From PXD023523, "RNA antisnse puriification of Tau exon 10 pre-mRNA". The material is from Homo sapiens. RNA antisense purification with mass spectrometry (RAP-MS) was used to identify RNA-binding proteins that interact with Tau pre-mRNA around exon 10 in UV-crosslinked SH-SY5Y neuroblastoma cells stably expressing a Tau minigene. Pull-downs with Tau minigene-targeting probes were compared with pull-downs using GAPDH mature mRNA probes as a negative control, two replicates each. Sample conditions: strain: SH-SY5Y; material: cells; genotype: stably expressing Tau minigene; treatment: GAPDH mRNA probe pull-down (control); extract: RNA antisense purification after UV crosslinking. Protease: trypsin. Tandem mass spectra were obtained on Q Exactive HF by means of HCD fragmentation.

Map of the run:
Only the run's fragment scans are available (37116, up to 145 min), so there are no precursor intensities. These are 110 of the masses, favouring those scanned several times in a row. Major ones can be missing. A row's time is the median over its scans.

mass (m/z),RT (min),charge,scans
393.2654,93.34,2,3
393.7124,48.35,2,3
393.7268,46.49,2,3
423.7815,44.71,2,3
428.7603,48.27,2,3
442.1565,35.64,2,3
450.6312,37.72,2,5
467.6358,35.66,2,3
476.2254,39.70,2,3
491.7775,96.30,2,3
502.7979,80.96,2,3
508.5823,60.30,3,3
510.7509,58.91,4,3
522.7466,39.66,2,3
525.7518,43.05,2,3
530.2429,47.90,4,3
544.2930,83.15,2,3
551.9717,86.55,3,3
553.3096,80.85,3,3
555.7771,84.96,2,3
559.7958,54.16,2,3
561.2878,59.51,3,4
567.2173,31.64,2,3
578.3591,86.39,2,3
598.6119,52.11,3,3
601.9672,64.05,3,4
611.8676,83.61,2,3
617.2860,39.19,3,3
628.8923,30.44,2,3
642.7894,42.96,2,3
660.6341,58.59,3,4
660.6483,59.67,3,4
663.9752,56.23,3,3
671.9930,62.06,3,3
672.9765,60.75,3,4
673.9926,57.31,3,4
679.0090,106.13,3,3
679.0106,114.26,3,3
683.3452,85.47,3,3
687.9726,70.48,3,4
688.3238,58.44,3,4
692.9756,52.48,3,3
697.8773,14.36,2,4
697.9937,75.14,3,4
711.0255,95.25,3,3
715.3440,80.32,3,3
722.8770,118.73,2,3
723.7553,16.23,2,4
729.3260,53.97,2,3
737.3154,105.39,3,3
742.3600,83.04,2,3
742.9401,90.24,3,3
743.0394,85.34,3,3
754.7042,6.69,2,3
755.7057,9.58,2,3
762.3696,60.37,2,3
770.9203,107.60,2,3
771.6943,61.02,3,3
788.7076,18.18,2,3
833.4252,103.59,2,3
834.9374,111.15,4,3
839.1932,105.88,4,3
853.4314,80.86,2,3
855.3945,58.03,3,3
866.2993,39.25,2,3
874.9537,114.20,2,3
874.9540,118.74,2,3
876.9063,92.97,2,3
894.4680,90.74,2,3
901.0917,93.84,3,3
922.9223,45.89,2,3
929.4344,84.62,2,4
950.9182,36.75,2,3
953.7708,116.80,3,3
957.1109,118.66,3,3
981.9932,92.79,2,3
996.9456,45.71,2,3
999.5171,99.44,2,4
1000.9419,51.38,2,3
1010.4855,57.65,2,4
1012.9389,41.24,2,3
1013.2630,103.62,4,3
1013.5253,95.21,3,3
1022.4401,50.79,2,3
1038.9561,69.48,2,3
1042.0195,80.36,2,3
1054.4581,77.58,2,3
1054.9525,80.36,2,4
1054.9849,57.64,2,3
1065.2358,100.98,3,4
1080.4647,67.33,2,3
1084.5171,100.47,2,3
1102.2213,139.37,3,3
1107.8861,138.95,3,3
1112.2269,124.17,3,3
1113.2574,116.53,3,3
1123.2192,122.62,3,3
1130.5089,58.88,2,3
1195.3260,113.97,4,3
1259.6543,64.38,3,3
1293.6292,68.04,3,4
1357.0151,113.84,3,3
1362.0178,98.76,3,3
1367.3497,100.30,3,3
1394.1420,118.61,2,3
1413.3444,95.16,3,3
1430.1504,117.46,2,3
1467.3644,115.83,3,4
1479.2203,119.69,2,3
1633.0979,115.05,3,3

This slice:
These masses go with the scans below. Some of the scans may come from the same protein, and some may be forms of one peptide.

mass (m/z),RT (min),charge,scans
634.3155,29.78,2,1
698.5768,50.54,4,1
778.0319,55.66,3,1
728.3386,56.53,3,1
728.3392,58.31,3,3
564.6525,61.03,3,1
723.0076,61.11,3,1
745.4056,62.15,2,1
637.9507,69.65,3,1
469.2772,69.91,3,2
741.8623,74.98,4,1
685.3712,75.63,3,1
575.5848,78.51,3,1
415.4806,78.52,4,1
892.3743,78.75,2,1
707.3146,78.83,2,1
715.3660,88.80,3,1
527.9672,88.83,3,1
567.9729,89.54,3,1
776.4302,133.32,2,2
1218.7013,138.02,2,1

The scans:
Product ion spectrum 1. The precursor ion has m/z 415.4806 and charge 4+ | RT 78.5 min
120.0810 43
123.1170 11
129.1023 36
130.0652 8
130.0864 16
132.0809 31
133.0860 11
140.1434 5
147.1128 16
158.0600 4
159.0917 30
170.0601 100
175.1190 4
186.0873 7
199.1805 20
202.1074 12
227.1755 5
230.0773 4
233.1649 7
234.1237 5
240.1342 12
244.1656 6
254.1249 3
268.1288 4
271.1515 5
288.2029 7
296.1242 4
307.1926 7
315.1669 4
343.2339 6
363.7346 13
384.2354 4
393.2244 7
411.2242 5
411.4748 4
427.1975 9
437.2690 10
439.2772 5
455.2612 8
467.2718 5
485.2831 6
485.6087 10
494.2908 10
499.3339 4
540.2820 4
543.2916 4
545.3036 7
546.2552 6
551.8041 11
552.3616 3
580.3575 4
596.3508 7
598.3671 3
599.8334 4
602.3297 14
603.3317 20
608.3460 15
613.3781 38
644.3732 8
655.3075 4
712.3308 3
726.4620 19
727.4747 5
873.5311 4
Peak assignments:
| m/z | ion |
|---|---|
| 120.0810 | imm. F |
| 129.1023 | y1-H2O |
| 130.0864 | y1-NH3 |
| 147.1128 | y1 |
| 159.0917 | imm. W |
| 307.1926 | y5²⁺ |
| 343.2339 | y3 |
| 363.7346 | y6²⁺ |
| 384.2354 | internal-INR |
| 411.2242 | precursor-NH3⁴⁺ |
| 411.4748 | precursor-NH3⁴⁺+i |
| 427.1975 | b3-NH3 |
| 437.2690 | y7²⁺ |
| 467.2718 | internal-NRPV |
| 494.2908 | y8²⁺ |
| 499.3339 | y4 |
| 540.2820 | b4-NH3 |
| 543.2916 | y9-NH3²⁺ |
| 551.8041 | y9²⁺ |
| 596.3508 | y5-NH3 |
| 599.8334 | y10-NH3²⁺ |
| 608.3460 | y10²⁺ |
| 613.3781 | y5 |
| 655.3075 | b5-NH3 |
| 726.4620 | y6 |
| 873.5311 | y7 |
ID: WEKLDNFINRPVK
Reliability: very high

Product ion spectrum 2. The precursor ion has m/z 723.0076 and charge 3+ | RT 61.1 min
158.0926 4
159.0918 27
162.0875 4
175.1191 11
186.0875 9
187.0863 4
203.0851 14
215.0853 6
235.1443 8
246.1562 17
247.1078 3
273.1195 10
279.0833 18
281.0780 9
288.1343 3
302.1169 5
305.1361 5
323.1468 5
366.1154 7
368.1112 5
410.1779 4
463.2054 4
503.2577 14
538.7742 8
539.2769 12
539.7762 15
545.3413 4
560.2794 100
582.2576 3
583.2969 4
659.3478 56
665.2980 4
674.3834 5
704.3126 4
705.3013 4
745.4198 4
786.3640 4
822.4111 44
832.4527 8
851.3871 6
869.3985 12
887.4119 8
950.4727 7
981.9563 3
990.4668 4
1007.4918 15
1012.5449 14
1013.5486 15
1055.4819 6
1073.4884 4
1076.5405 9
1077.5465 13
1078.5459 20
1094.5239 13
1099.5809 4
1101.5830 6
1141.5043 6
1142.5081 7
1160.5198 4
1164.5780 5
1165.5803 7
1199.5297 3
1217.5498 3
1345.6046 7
Peak assignments: no assignments
ID: unknown

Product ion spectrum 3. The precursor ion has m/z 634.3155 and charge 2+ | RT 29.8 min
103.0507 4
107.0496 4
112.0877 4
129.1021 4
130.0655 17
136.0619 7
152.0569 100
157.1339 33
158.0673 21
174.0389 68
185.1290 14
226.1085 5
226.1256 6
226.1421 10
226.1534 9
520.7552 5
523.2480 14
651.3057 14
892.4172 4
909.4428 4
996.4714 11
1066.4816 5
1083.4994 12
Peak assignments:
| m/z | ion |
|---|---|
| 112.0877 | imm. R-NH3 |
| 157.1339 | a2 |
| 185.1290 | b2 |
| 523.2480 | y5 |
| 651.3057 | y6 |
| 892.4172 | y8-NH3 |
| 909.4428 | y8 |
| 996.4714 | y9 |
| 1066.4816 | y10-NH3 |
| 1083.4994 | y10 |
ID: ALSSSK(carb)QSSSSR
Reliability: low

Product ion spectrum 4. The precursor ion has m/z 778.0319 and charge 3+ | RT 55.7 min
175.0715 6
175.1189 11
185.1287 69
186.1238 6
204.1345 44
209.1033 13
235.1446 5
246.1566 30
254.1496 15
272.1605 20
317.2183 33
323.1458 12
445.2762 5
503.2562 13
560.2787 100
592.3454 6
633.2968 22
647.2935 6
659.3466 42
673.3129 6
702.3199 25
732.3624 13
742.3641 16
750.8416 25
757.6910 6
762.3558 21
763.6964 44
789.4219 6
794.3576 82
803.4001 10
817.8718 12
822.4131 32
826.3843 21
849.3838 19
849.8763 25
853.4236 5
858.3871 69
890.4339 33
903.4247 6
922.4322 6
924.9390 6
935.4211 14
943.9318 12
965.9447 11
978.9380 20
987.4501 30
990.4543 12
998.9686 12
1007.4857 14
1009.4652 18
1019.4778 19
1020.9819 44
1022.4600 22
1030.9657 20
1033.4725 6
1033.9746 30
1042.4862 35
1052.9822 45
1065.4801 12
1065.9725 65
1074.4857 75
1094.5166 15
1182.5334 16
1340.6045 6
Peak assignments:
| m/z | ion |
|---|---|
| 175.0715 | internal-SS |
| 185.1287 | b2 |
| 186.1238 | y2-H2O |
| 204.1345 | y2 |
| 254.1496 | b3-H2O |
| 272.1605 | b3 |
| 317.2183 | y3 |
| 445.2762 | y4 |
| 592.3454 | y5 |
| 750.8416 | y13²⁺ |
| 762.3558 | y14-CH4SO²⁺ |
| 789.4219 | y7-CH4SO |
| 794.3576 | y14²⁺ |
| 826.3843 | y15-CH4SO²⁺ |
| 849.3838 | y15-H2O²⁺ |
| 849.8763 | y15-NH3²⁺ |
| 853.4236 | y7 |
| 858.3871 | y15²⁺ |
| 943.9318 | y16²⁺ |
| 978.9380 | y17-NH3²⁺ |
| 987.4501 | y17²⁺ |
| 998.9686 | y18-CH4SO²⁺ |
| 1019.4778 | y9-CH4SO |
| 1022.4600 | y18-NH3²⁺ |
| 1030.9657 | y18²⁺ |
| 1042.4862 | y19-CH4SO²⁺ |
| 1065.9725 | y19-NH3²⁺ |
| 1074.4857 | y19²⁺ |
ID: ALSSSK(carb)QSSSSRDDNM(ox)FQIGK
Reliability: high

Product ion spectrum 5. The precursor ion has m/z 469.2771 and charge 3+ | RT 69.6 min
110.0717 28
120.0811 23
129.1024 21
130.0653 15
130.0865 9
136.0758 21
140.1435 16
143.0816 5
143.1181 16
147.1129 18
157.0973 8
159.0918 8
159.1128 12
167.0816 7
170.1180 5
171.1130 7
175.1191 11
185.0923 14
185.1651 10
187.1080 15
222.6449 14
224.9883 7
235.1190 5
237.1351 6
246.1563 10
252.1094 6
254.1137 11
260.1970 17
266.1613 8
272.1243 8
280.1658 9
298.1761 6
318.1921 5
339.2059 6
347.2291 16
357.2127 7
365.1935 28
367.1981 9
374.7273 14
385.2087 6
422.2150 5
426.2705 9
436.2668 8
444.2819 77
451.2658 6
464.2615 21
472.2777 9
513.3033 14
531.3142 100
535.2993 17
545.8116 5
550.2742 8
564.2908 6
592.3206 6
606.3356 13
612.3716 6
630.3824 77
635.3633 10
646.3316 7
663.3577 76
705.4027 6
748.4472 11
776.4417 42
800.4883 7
Peak assignments:
| m/z | ion |
|---|---|
| 110.0717 | imm. H |
| 129.1024 | y1-H2O |
| 130.0865 | y1-NH3 |
| 143.0816 | internal-AA |
| 143.1181 | internal-VA-CO |
| 147.1129 | y1 |
| 157.0973 | internal-SP-CO |
| 159.1128 | internal-VS-CO |
| 167.0816 | internal-SP-H2O |
| 171.1130 | internal-VA |
| 185.0923 | internal-SP |
| 187.1080 | internal-VS |
| 222.6449 | y4²⁺ |
| 237.1351 | internal-HV |
| 252.1094 | internal-NH |
| 254.1137 | internal-SPS-H2O |
| 260.1970 | y2 |
| 266.1613 | y5²⁺ |
| 272.1243 | internal-SPS |
| 280.1658 | internal-PSL-H2O |
| 298.1761 | internal-PSL |
| 347.2291 | y3 |
| 357.2127 | internal-GLVS |
| 365.1935 | b3 |
| 385.2087 | internal-SPSL |
| 422.2150 | internal-NHVA |
| 426.2705 | y4-H2O |
| 436.2668 | y9²⁺ |
| 444.2819 | y4 |
| 464.2615 | b4 |
| 513.3033 | y5-H2O |
| 531.3142 | y5 |
| 535.2993 | b5 |
| 606.3356 | b6 |
| 612.3716 | y6-H2O |
| 630.3824 | y6 |
| 635.3633 | a7 |
| 646.3316 | b7-NH3 |
| 663.3577 | b7 |
| 748.4472 | a8 |
| 776.4417 | b8 |
| 800.4883 | y8 |
ID: LNHVAAGLVSPSLK
Reliability: very high

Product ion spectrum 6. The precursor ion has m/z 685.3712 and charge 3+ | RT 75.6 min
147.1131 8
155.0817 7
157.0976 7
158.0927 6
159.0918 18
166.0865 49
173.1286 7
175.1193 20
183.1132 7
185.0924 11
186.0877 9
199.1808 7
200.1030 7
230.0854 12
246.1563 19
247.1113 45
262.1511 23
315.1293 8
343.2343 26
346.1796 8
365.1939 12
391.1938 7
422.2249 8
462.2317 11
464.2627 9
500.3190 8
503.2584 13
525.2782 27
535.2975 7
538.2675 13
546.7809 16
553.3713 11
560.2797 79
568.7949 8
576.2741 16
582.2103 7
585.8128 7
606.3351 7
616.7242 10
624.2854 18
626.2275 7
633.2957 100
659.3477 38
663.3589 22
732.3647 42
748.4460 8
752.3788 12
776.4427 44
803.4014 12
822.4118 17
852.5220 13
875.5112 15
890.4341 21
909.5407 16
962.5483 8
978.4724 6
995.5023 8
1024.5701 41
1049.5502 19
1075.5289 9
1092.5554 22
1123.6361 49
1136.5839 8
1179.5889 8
Peak assignments:
| m/z | ion |
|---|---|
| 147.1131 | y1 |
| 200.1030 | internal-AAG |
| 365.1939 | b3 |
| 422.2249 | y4 |
| 464.2627 | b4 |
| 535.2975 | b5 |
| 538.2675 | y10-NH3²⁺ |
| 546.7809 | y10²⁺ |
| 606.3351 | b6 |
| 624.2854 | y6 |
| 663.3589 | b7 |
| 748.4460 | a8 |
| 776.4427 | b8 |
| 875.5112 | b9 |
| 962.5483 | b10 |
| 978.4724 | y9-NH3 |
| 995.5023 | y9 |
| 1075.5289 | y10-NH3 |
| 1092.5554 | y10 |
| 1179.5889 | y11 |
ID: LNHVAAGLVSPSLK(carb)SDTSSK
Reliability: very low

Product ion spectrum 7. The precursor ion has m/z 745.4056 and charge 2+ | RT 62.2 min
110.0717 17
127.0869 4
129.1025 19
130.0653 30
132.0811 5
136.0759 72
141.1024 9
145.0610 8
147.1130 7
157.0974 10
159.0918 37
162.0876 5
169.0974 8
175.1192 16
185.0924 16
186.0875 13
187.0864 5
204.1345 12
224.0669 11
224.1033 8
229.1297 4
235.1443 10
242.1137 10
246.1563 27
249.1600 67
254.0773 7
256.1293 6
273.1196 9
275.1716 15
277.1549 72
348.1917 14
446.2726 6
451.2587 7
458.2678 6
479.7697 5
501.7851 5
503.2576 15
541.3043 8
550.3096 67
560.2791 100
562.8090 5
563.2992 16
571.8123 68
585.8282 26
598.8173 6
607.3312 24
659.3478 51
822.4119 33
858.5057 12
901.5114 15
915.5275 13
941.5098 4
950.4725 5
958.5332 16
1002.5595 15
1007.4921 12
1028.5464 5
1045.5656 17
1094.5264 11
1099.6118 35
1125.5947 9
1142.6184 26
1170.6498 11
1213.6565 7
Peak assignments:
| m/z | ion |
|---|---|
| 129.1025 | y1-H2O |
| 136.0759 | imm. Y |
| 141.1024 | internal-AP-CO |
| 145.0610 | internal-SG |
| 147.1130 | y1 |
| 157.0974 | internal-PS-CO |
| 169.0974 | internal-AP |
| 185.0924 | internal-PS |
| 204.1345 | y2 |
| 224.1033 | internal-PSG-H2O |
| 242.1137 | internal-PSG |
| 249.1600 | a2 |
| 256.1293 | internal-APS |
| 275.1716 | y3 |
| 277.1549 | b2 |
| 348.1917 | b3 |
| 446.2726 | y4 |
| 451.2587 | y9²⁺ |
| 479.7697 | y10²⁺ |
| 562.8090 | y12-H2O²⁺ |
| 563.2992 | y12-NH3²⁺ |
| 571.8123 | y12²⁺ |
| 598.8173 | y13-NH3²⁺ |
| 607.3312 | y13²⁺ |
| 901.5114 | y9 |
| 941.5098 | y10-NH3 |
| 958.5332 | y10 |
| 1028.5464 | y11-NH3 |
| 1045.5656 | y11 |
| 1125.5947 | y12-NH3 |
| 1142.6184 | y12 |
| 1213.6565 | y13 |
ID: YLAPSGPSGTLK(carb)AGK
Reliability: high

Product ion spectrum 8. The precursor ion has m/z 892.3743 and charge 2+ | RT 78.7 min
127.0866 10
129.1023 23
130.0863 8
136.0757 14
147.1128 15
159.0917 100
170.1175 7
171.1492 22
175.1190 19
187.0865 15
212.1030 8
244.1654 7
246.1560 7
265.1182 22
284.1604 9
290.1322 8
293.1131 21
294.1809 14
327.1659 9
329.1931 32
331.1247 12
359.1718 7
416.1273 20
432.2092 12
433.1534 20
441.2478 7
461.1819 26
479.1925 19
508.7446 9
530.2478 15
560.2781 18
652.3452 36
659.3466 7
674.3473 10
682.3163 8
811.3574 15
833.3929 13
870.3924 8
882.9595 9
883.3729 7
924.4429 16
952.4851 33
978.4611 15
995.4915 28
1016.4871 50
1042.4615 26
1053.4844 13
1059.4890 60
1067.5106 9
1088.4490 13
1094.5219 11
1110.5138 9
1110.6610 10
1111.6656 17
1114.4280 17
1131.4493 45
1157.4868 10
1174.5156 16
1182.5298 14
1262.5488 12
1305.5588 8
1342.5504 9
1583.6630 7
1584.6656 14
Peak assignments:
| m/z | ion |
|---|---|
| 136.0757 | imm. Y |
| 159.0917 | imm. W |
| 175.1190 | y1 |
| 265.1182 | a2 |
| 293.1131 | b2 |
| 329.1931 | y3 |
| 433.1534 | internal-WMD |
| 461.1819 | b3-H2O |
| 479.1925 | b3 |
| 530.2478 | y9²⁺ |
| 833.3929 | y7 |
| 883.3729 | precursor-H2O²⁺ |
| 995.4915 | y9-CH4SO |
| 1042.4615 | y9-NH3 |
| 1059.4890 | y9 |
| 1110.5138 | y10-CH4SO |
| 1157.4868 | y10-NH3 |
| 1174.5156 | y10 |
| 1305.5588 | y11 |
ID: EYWMDPEGEM(ox)K(carb)PGR
Reliability: high

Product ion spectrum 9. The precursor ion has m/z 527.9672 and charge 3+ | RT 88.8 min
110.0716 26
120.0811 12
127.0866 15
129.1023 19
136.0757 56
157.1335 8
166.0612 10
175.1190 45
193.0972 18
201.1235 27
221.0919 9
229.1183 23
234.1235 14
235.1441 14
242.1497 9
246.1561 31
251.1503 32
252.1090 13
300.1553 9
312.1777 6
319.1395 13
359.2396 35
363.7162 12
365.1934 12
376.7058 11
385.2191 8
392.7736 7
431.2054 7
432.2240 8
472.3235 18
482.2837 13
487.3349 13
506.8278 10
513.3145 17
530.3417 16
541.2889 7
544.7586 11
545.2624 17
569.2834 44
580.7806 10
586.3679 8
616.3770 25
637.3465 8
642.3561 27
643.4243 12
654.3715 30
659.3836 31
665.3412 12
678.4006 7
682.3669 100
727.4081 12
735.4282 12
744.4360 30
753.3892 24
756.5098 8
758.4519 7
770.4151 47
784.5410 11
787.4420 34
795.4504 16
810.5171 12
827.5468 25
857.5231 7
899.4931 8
Peak assignments:
| m/z | ion |
|---|---|
| 110.0716 | imm. H |
| 120.0811 | imm. F |
| 175.1190 | y1 |
| 242.1497 | internal-IQ |
| 246.1561 | y2 |
| 251.1503 | b2 |
| 252.1090 | internal-HN |
| 319.1395 | internal-NFG |
| 359.2396 | y3 |
| 365.1934 | b3 |
| 385.2191 | y6-H2O²⁺ |
| 432.2240 | internal-NFGL |
| 513.3145 | y4-NH3 |
| 530.3417 | y4 |
| 541.2889 | a5 |
| 569.2834 | b5 |
| 642.3561 | y5-NH3 |
| 654.3715 | a6 |
| 659.3836 | y5 |
| 665.3412 | b6-NH3 |
| 682.3669 | b6 |
| 770.4151 | y6-NH3 |
| 787.4420 | y6 |
| 795.4504 | b7 |
ID: IHNFGLIQEK(carb)LAR
Reliability: high

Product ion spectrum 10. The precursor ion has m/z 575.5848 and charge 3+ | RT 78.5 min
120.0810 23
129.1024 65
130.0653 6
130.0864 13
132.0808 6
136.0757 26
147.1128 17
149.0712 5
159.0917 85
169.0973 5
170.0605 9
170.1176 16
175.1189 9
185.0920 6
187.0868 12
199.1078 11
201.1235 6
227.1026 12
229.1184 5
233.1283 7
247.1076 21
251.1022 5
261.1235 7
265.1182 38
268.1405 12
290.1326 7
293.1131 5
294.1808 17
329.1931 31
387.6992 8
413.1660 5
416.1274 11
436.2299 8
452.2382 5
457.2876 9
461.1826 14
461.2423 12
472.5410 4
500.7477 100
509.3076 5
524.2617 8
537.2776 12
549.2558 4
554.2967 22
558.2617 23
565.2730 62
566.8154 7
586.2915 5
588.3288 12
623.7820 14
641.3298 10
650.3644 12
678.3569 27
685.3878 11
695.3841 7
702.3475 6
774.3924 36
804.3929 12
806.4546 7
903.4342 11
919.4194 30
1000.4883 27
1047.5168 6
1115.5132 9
Against scan 8, this peptide measures about 59.00 Da lighter. The peaks in common include that scan's b2, y1 and y3. Moved by the same mass, divided by the ion's charge: scan 8's y7 to 774.3924, y9 to 1000.4883, y9²⁺ to 500.7477, y10 to 1115.5132.
Peak assignments:
| m/z | ion |
|---|---|
| 136.0757 | imm. Y |
| 159.0917 | imm. W |
| 175.1189 | y1 |
| 199.1078 | internal-PE-CO |
| 227.1026 | internal-PE |
| 265.1182 | a2 |
| 293.1131 | b2 |
| 329.1931 | y3 |
| 387.6992 | y7²⁺ |
| 413.1660 | internal-PEGE |
| 457.2876 | y4 |
| 461.1826 | b3-H2O |
| 500.7477 | y9²⁺ |
| 549.2558 | y10-H2O²⁺ |
| 558.2617 | y10²⁺ |
| 588.3288 | y5 |
| 623.7820 | y11²⁺ |
| 774.3924 | y7 |
| 903.4342 | y8 |
| 1000.4883 | y9 |
| 1115.5132 | y10 |
ID: EYWMDPEGEMKPGR
Reliability: very high

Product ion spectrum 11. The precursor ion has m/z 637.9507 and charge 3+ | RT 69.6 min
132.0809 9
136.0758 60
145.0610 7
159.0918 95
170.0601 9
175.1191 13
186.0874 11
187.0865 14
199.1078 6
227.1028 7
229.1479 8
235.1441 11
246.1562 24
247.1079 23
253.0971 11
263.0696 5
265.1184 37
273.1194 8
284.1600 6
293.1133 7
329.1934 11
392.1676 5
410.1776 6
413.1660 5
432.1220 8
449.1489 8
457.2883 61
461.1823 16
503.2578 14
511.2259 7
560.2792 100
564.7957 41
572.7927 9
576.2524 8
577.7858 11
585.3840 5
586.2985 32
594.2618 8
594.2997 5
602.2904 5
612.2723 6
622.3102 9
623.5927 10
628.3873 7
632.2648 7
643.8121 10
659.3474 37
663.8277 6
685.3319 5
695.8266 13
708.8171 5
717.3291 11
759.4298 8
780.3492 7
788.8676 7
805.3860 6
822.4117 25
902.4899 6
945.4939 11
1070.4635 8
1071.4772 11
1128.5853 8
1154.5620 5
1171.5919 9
Peak assignments:
| m/z | ion |
|---|---|
| 136.0758 | imm. Y |
| 159.0918 | imm. W |
| 199.1078 | internal-PE-CO |
| 227.1028 | internal-PE |
| 229.1479 | y4²⁺ |
| 263.0696 | internal-M(ox)D |
| 265.1184 | a2 |
| 293.1133 | b2 |
| 413.1660 | internal-PEGE |
| 449.1489 | internal-WM(ox)D |
| 457.2883 | y4 |
| 461.1823 | b3-H2O |
| 577.7858 | y10-NH3²⁺ |
| 586.2985 | y10²⁺ |
| 628.3873 | y5 |
| 643.8121 | y11²⁺ |
| 685.3319 | y12-CH4SO²⁺ |
| 708.8171 | y12-NH3²⁺ |
| 717.3291 | y12²⁺ |
| 759.4298 | y6 |
| 945.4939 | y8 |
| 1154.5620 | y10-NH3 |
| 1171.5919 | y10 |
ID: EYWM(ox)DPEGEMK(carb)PGRK
Reliability: high

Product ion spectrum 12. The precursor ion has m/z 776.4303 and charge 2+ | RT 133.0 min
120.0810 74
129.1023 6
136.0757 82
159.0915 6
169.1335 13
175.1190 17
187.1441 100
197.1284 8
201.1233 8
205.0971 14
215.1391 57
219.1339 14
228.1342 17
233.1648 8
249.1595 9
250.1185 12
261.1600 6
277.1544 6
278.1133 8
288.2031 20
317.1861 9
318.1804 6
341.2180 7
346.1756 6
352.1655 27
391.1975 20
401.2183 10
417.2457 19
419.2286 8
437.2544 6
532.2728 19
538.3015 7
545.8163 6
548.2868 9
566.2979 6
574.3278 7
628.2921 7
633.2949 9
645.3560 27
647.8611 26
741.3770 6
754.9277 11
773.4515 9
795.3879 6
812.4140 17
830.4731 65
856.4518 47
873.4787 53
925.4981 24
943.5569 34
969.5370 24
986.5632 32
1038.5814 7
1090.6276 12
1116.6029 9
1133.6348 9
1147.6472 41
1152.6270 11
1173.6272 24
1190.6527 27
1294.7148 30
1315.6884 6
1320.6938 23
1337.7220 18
Peak assignments:
| m/z | ion |
|---|---|
| 120.0810 | imm. F |
| 175.1190 | y1 |
| 187.1441 | a2 |
| 197.1284 | b2-H2O |
| 205.0971 | internal-FG |
| 215.1391 | b2 |
| 233.1648 | internal-LF-CO |
| 261.1600 | internal-LF |
| 288.2031 | y2 |
| 318.1804 | internal-LFG |
| 352.1655 | internal-FGF |
| 401.2183 | b4-H2O |
| 417.2457 | y3 |
| 419.2286 | b4 |
| 532.2728 | y4 |
| 538.3015 | a5 |
| 548.2868 | b5-H2O |
| 566.2979 | b5 |
| 645.3560 | y5 |
| 856.4518 | y7-NH3 |
| 873.4787 | y7 |
| 969.5370 | y8-NH3 |
| 986.5632 | y8 |
| 1116.6029 | y9-NH3 |
| 1133.6348 | y9 |
| 1173.6272 | y10-NH3 |
| 1190.6527 | y10 |
| 1320.6938 | y11-NH3 |
| 1337.7220 | y11 |
ID: TLFGFLGK(carb)IDELR
Reliability: moderate

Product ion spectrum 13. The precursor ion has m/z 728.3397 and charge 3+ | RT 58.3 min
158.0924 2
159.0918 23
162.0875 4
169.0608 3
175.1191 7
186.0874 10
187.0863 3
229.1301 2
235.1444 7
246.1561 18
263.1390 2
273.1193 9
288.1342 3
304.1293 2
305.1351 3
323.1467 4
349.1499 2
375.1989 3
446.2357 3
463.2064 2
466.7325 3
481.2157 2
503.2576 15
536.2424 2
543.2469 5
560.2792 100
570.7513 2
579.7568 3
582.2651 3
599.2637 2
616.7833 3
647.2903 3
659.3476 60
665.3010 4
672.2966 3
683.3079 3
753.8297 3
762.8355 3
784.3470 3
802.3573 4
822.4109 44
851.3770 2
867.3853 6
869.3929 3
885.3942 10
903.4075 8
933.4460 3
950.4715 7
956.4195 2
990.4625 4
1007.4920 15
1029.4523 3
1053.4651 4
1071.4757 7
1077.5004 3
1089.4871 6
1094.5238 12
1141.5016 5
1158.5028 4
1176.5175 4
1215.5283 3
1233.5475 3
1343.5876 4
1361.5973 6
Peak assignments:
| m/z | ion |
|---|---|
| 158.0924 | y1-NH3 |
| 169.0608 | b2-H2O |
| 175.1191 | y1 |
| 229.1301 | y2-NH3 |
| 246.1561 | y2 |
| 273.1193 | a3 |
| 375.1989 | y3 |
| 503.2576 | y4 |
| 990.4625 | b9 |
ID: EGNLNDTFVSPYLNDQEAR with an M+1 precursor
Reliability: low

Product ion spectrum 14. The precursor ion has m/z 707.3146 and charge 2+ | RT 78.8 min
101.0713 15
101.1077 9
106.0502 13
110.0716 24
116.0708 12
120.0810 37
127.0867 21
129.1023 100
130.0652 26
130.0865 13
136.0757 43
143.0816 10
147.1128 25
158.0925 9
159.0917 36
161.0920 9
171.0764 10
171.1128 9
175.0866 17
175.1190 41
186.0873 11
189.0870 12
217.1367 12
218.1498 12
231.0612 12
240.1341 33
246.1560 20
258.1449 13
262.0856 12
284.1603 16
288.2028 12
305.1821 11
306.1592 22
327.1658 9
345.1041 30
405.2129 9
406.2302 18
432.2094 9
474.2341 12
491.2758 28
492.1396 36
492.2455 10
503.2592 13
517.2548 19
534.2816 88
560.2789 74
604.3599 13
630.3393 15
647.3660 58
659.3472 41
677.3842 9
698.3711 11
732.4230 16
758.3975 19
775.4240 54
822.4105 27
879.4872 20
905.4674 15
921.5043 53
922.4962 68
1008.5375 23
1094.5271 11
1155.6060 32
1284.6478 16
Peak assignments:
| m/z | ion |
|---|---|
| 101.0713 | imm. Q |
| 120.0810 | imm. F |
| 158.0925 | y1-NH3 |
| 175.1190 | y1 |
| 231.0612 | b2 |
| 306.1592 | y2 |
| 345.1041 | b3 |
| 492.1396 | b4 |
| 517.2548 | y4-NH3 |
| 534.2816 | y4 |
| 630.3393 | y5-NH3 |
| 647.3660 | y5 |
| 758.3975 | y6-NH3 |
| 775.4240 | y6 |
| 905.4674 | y7-NH3 |
| 922.4962 | y7 |
ID: DDNM(ox)FQIGK(carb)MR
Reliability: high

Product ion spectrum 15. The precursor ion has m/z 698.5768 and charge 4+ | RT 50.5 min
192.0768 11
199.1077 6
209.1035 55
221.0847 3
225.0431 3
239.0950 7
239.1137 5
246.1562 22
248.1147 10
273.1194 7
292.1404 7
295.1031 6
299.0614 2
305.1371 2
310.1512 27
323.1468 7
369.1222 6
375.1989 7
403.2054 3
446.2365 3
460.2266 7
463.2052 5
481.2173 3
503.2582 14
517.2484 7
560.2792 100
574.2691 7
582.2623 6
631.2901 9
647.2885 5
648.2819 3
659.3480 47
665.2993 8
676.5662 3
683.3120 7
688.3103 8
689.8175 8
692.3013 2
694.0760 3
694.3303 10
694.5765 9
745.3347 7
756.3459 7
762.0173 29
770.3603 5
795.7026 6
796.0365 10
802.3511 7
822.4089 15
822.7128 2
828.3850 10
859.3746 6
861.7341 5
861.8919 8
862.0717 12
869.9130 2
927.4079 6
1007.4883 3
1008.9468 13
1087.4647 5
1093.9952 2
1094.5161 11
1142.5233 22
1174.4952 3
Peak assignments:
| m/z | ion |
|---|---|
| 209.1035 | b2 |
| 292.1404 | b3-H2O |
| 310.1512 | b3 |
| 403.2054 | y5 |
| 460.2266 | y6 |
| 517.2484 | y7 |
| 574.2691 | y8 |
| 631.2901 | y9 |
| 688.3103 | y10 |
| 694.0760 | precursor-H2O⁴⁺ |
| 745.3347 | y11 |
| 762.0173 | y28³⁺ |
| 795.7026 | y29³⁺ |
| 796.0365 | y29³⁺+i |
| 802.3511 | y12 |
| 859.3746 | y13 |
| 861.7341 | y31³⁺ |
| 861.8919 | y23²⁺ |
| 862.0717 | y31³⁺+i |
| 927.4079 | y24²⁺ |
| 1008.9468 | y25²⁺ |
| 1087.4647 | y17 |
| 1093.9952 | y27²⁺ |
| 1142.5233 | y28²⁺ |
| 1174.4952 | y18 |
ID: AHTPTPGIYMGRPTHSGGGGGGGGGGGGGGGGR
Reliability: very high

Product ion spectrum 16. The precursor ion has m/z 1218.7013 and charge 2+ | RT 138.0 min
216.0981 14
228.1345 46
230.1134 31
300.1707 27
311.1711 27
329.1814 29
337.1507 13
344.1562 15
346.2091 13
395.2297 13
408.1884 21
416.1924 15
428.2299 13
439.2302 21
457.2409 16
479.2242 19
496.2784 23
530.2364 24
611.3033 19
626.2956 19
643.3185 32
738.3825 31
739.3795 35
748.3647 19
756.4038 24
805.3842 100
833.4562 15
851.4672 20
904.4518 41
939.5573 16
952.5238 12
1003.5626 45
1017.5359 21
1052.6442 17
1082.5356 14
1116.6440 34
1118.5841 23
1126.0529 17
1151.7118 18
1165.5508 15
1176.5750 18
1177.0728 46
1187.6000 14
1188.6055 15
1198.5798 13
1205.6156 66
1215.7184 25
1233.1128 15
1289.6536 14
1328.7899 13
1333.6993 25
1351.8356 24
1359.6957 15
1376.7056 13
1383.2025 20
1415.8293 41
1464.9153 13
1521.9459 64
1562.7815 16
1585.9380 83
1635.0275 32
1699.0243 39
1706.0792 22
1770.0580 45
Peak assignments:
| m/z | ion |
|---|---|
| 311.1711 | internal-PAAA |
| 738.3825 | b8 |
| 833.4562 | y7 |
| 851.4672 | b9 |
| 1003.5626 | y9 |
| 1052.6442 | y10-CH4SO |
| 1116.6440 | y10 |
| 1151.7118 | y11-CH4SO |
| 1215.7184 | y11 |
| 1328.7899 | y12 |
| 1351.8356 | y13-CH4SO |
| 1415.8293 | y13 |
| 1464.9153 | y14-CH4SO |
| 1521.9459 | y15-CH4SO |
| 1585.9380 | y15 |
| 1635.0275 | y16-CH4SO |
| 1699.0243 | y16 |
| 1770.0580 | y17 |
ID: LEQGPAAAIGLSLVIGIVM(ox)AEVLR
Reliability: high

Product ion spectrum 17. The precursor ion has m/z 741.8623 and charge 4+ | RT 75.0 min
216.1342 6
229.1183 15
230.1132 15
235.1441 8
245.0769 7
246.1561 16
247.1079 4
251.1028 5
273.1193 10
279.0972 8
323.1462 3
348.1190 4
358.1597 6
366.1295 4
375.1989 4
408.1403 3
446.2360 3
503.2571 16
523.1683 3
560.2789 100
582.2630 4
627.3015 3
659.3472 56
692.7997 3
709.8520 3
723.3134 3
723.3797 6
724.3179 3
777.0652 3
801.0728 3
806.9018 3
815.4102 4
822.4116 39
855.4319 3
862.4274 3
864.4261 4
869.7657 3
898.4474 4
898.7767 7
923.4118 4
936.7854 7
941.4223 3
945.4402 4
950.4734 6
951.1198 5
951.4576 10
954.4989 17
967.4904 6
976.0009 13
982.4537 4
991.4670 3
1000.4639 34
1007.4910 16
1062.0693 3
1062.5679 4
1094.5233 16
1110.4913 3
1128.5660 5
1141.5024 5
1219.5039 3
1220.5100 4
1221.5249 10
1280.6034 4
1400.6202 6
Peak assignments:
| m/z | ion |
|---|---|
| 229.1183 | b2 |
| 358.1597 | b3 |
| 627.3015 | y4 |
| 777.0652 | y18³⁺ |
| 806.9018 | y12²⁺ |
| 815.4102 | y19³⁺ |
| 862.4274 | y13-NH3²⁺ |
| 869.7657 | y20³⁺ |
| 951.1198 | y22³⁺ |
| 951.4576 | y22³⁺+i |
| 967.4904 | y15-NH3²⁺ |
| 976.0009 | y15²⁺ |
| 982.4537 | y7-H2O |
| 1000.4639 | y7 |
| 1128.5660 | y8 |
ID: IDEYDYSKPIQGQQK(carb)KPFEEHWR
Reliability: very low

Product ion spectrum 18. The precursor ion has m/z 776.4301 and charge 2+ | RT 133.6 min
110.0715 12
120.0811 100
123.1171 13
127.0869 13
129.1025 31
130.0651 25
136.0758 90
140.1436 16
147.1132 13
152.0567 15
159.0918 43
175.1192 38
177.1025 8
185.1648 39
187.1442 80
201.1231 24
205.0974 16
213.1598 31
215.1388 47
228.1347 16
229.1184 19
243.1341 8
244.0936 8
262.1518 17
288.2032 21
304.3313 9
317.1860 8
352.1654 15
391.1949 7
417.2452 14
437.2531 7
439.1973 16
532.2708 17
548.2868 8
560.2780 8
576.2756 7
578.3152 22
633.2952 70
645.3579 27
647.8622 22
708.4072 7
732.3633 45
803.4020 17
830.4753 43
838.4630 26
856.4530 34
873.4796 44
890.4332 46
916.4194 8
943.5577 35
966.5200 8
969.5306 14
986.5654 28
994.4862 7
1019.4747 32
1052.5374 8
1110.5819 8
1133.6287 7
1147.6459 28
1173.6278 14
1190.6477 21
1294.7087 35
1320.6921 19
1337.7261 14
Peak assignments:
| m/z | ion |
|---|---|
| 120.0811 | imm. F |
| 175.1192 | y1 |
| 187.1442 | a2 |
| 215.1388 | b2 |
| 288.2032 | y2 |
| 352.1654 | internal-FGF |
| 417.2452 | y3 |
| 532.2708 | y4 |
| 548.2868 | b5-H2O |
| 645.3579 | y5 |
| 856.4530 | y7-NH3 |
| 873.4796 | y7 |
| 969.5306 | y8-NH3 |
| 986.5654 | y8 |
| 1133.6287 | y9 |
| 1173.6278 | y10-NH3 |
| 1190.6477 | y10 |
| 1320.6921 | y11-NH3 |
| 1337.7261 | y11 |
ID: TLFGFLGK(carb)IDELR
Reliability: high

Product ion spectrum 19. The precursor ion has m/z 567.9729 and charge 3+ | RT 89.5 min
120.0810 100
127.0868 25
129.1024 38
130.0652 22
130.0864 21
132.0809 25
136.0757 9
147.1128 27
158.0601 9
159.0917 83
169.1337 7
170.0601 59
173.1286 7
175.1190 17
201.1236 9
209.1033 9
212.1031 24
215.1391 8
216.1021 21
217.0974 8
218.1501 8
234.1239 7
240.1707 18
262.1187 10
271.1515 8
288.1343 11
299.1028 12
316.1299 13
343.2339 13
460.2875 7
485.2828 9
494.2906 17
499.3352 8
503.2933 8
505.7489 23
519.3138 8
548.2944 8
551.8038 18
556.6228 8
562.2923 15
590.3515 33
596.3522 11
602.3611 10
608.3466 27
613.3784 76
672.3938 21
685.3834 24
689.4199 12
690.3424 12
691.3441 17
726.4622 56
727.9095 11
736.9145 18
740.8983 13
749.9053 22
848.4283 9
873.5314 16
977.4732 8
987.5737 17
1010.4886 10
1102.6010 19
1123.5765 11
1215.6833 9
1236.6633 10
Compared with scan 1, this peptide measures about 43.00 Da heavier. Shared peaks include that scan's y3, y4, y5, y6, y7, y8²⁺, y9²⁺ and y10²⁺.
Peak assignments:
| m/z | ion |
|---|---|
| 120.0810 | imm. F |
| 129.1024 | y1-H2O |
| 130.0864 | y1-NH3 |
| 147.1128 | y1 |
| 159.0917 | imm. W |
| 234.1239 | internal-NF-CO |
| 262.1187 | internal-NF |
| 271.1515 | internal-NR |
| 288.1343 | a2 |
| 316.1299 | b2 |
| 343.2339 | y3 |
| 494.2906 | y8²⁺ |
| 499.3352 | y4 |
| 551.8038 | y9²⁺ |
| 596.3522 | y5-NH3 |
| 608.3466 | y10²⁺ |
| 613.3784 | y5 |
| 685.3834 | y11-NH3²⁺ |
| 726.4622 | y6 |
| 749.9053 | y12-NH3²⁺ |
| 873.5314 | y7 |
| 987.5737 | y8 |
| 1102.6010 | y9 |
| 1215.6833 | y10 |
ID: WEK(carb)LDNFINRPVK
Reliability: moderate
Lower-ranked matches: (carb)-WEKLDNFINRPVK (very low)
These differ only in where the modification sits.

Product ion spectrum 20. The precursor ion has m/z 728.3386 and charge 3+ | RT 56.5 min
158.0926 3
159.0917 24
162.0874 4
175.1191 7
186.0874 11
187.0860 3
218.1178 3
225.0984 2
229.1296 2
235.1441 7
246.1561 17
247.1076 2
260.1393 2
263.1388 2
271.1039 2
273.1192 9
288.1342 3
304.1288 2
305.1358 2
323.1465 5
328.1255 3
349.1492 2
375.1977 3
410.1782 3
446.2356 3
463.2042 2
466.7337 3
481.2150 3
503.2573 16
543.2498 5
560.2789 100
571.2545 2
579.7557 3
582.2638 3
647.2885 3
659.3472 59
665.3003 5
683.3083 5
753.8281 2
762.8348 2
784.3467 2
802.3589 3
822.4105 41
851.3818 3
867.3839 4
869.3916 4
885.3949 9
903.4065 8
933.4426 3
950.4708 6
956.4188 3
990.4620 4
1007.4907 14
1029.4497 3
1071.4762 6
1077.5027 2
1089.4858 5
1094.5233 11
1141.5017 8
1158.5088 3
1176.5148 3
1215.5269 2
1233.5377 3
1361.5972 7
Peak assignments:
| m/z | ion |
|---|---|
| 158.0926 | y1-NH3 |
| 175.1191 | y1 |
| 229.1296 | y2-NH3 |
| 246.1561 | y2 |
| 273.1192 | a3 |
| 375.1977 | y3 |
| 503.2573 | y4 |
| 990.4620 | b9 |
ID: EGNLNDTFVSPYLNDQEAR with an M+1 precursor
Reliability: very low

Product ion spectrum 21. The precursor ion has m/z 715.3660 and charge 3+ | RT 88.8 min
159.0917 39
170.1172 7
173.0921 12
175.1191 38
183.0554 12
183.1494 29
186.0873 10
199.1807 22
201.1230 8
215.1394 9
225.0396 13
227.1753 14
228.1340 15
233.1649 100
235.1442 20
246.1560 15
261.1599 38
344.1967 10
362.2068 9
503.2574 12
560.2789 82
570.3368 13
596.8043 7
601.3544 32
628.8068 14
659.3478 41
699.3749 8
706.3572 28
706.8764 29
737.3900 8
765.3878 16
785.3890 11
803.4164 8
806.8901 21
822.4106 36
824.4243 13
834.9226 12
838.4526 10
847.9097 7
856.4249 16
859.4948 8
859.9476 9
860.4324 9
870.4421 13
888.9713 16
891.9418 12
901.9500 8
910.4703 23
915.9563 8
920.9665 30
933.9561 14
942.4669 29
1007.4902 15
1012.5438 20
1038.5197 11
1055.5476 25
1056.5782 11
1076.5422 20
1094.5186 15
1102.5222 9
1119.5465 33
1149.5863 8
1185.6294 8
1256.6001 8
Peak assignments: no assignments
ID: no peptide assigned

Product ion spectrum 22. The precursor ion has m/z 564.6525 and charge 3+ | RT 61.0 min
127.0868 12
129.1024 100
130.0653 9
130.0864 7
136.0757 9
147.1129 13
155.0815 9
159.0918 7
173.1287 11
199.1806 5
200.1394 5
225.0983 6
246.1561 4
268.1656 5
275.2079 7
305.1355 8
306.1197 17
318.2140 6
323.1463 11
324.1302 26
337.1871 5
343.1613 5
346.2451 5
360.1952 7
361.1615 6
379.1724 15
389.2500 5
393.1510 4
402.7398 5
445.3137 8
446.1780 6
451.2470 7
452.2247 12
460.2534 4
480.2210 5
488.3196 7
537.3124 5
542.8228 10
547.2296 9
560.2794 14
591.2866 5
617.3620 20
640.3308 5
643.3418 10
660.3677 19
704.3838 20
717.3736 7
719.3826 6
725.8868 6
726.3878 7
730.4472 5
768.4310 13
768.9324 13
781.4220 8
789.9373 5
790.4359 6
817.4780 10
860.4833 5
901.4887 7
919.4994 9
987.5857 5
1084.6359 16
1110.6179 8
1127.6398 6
Peak assignments:
| m/z | ion |
|---|---|
| 129.1024 | y1-H2O |
| 130.0864 | y1-NH3 |
| 147.1129 | y1 |
| 268.1656 | b2-NH3 |
| 275.2079 | y2 |
| 306.1197 | internal-GEH-H2O |
| 324.1302 | internal-GEH |
| 343.1613 | internal-GDVA |
| 346.2451 | y3 |
| 445.3137 | y4 |
| 542.8228 | y11²⁺ |
| 591.2866 | b5-NH3 |
| 617.3620 | y6 |
| 704.3838 | y14²⁺ |
| 730.4472 | y7 |
| 781.4220 | y15-NH3²⁺ |
| 789.9373 | y15²⁺ |
| 790.4359 | y15²⁺+i |
| 817.4780 | y8 |
| 987.5857 | y10 |
| 1084.6359 | y11 |
ID: IK(carb)GEHPGLSIGDVAKK
Reliability: low
Lower-ranked matches: (carb)-IKGEHPGLSIGDVAKK (very low); IKGEHPGLSIGDVAK(carb)K (very low)
These differ only in where the modification sits.

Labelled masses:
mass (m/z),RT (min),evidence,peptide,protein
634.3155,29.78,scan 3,ALSSSK(carb)QSSSSR (only a guess),"SUB1, if the peptide is right"
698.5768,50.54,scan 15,AHTPTPGIYMGRPTHSGGGGGGGGGGGGGGGGR,TRA2A
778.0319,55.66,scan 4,ALSSSK(carb)QSSSSRDDNM(ox)FQIGK,SUB1
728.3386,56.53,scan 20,EGNLNDTFVSPYLNDQEAR with an M+1 precursor (only a guess),-
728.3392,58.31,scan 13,EGNLNDTFVSPYLNDQEAR with an M+1 precursor (only a guess),-
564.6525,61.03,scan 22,IK(carb)GEHPGLSIGDVAKK (site uncertain),HMGB1 (or a close relative)
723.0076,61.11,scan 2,not assigned,-
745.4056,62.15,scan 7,YLAPSGPSGTLK(carb)AGK,FSCN1
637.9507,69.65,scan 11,EYWM(ox)DPEGEMK(carb)PGRK,SUB1
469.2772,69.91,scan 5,LNHVAAGLVSPSLK,SRSF11
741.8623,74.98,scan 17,IDEYDYSKPIQGQQK(carb)KPFEEHWR (only a guess),"SDHA, if the peptide is right"
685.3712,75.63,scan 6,LNHVAAGLVSPSLK(carb)SDTSSK (only a guess),"SRSF11, if the peptide is right"
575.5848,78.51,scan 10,EYWMDPEGEMKPGR,SUB1
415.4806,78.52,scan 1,WEKLDNFINRPVK,"birA of Escherichia coli, a contaminant"
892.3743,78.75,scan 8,EYWMDPEGEM(ox)K(carb)PGR,SUB1
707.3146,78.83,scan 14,DDNM(ox)FQIGK(carb)MR,SUB1
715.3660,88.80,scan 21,not assigned,-
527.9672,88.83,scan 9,IHNFGLIQEK(carb)LAR,ACADVL
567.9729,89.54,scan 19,WEK(carb)LDNFINRPVK (site uncertain),"birA of Escherichia coli, a contaminant"
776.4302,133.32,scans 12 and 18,TLFGFLGK(carb)IDELR,SRSF11
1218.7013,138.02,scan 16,LEQGPAAAIGLSLVIGIVM(ox)AEVLR,"birA of Escherichia coli, a contaminant"

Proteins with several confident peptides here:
- Scans 1, 16 and 19: 2 peptides of Bifunctional ligase/repressor BirA (birA, P06709, Escherichia coli), a common contaminant. These scans cover residues 139-162 and 265-277 of its 321 residues.
- Scans 4, 8, 10, 11 and 14: 4 peptides of Activated RNA polymerase II transcriptional coactivator p15 (SUB1, P53999). These scans cover residues 48-70 and 87-101 of its 127 residues. Scan 3 may belong here too.
- Scans 5 and 18: 2 peptides of Serine/arginine-rich splicing factor 11 (SRSF11, Q05519). These scans cover residues 51-63 and 198-211 of its 484 residues. Scans 6 and 12 may belong here too.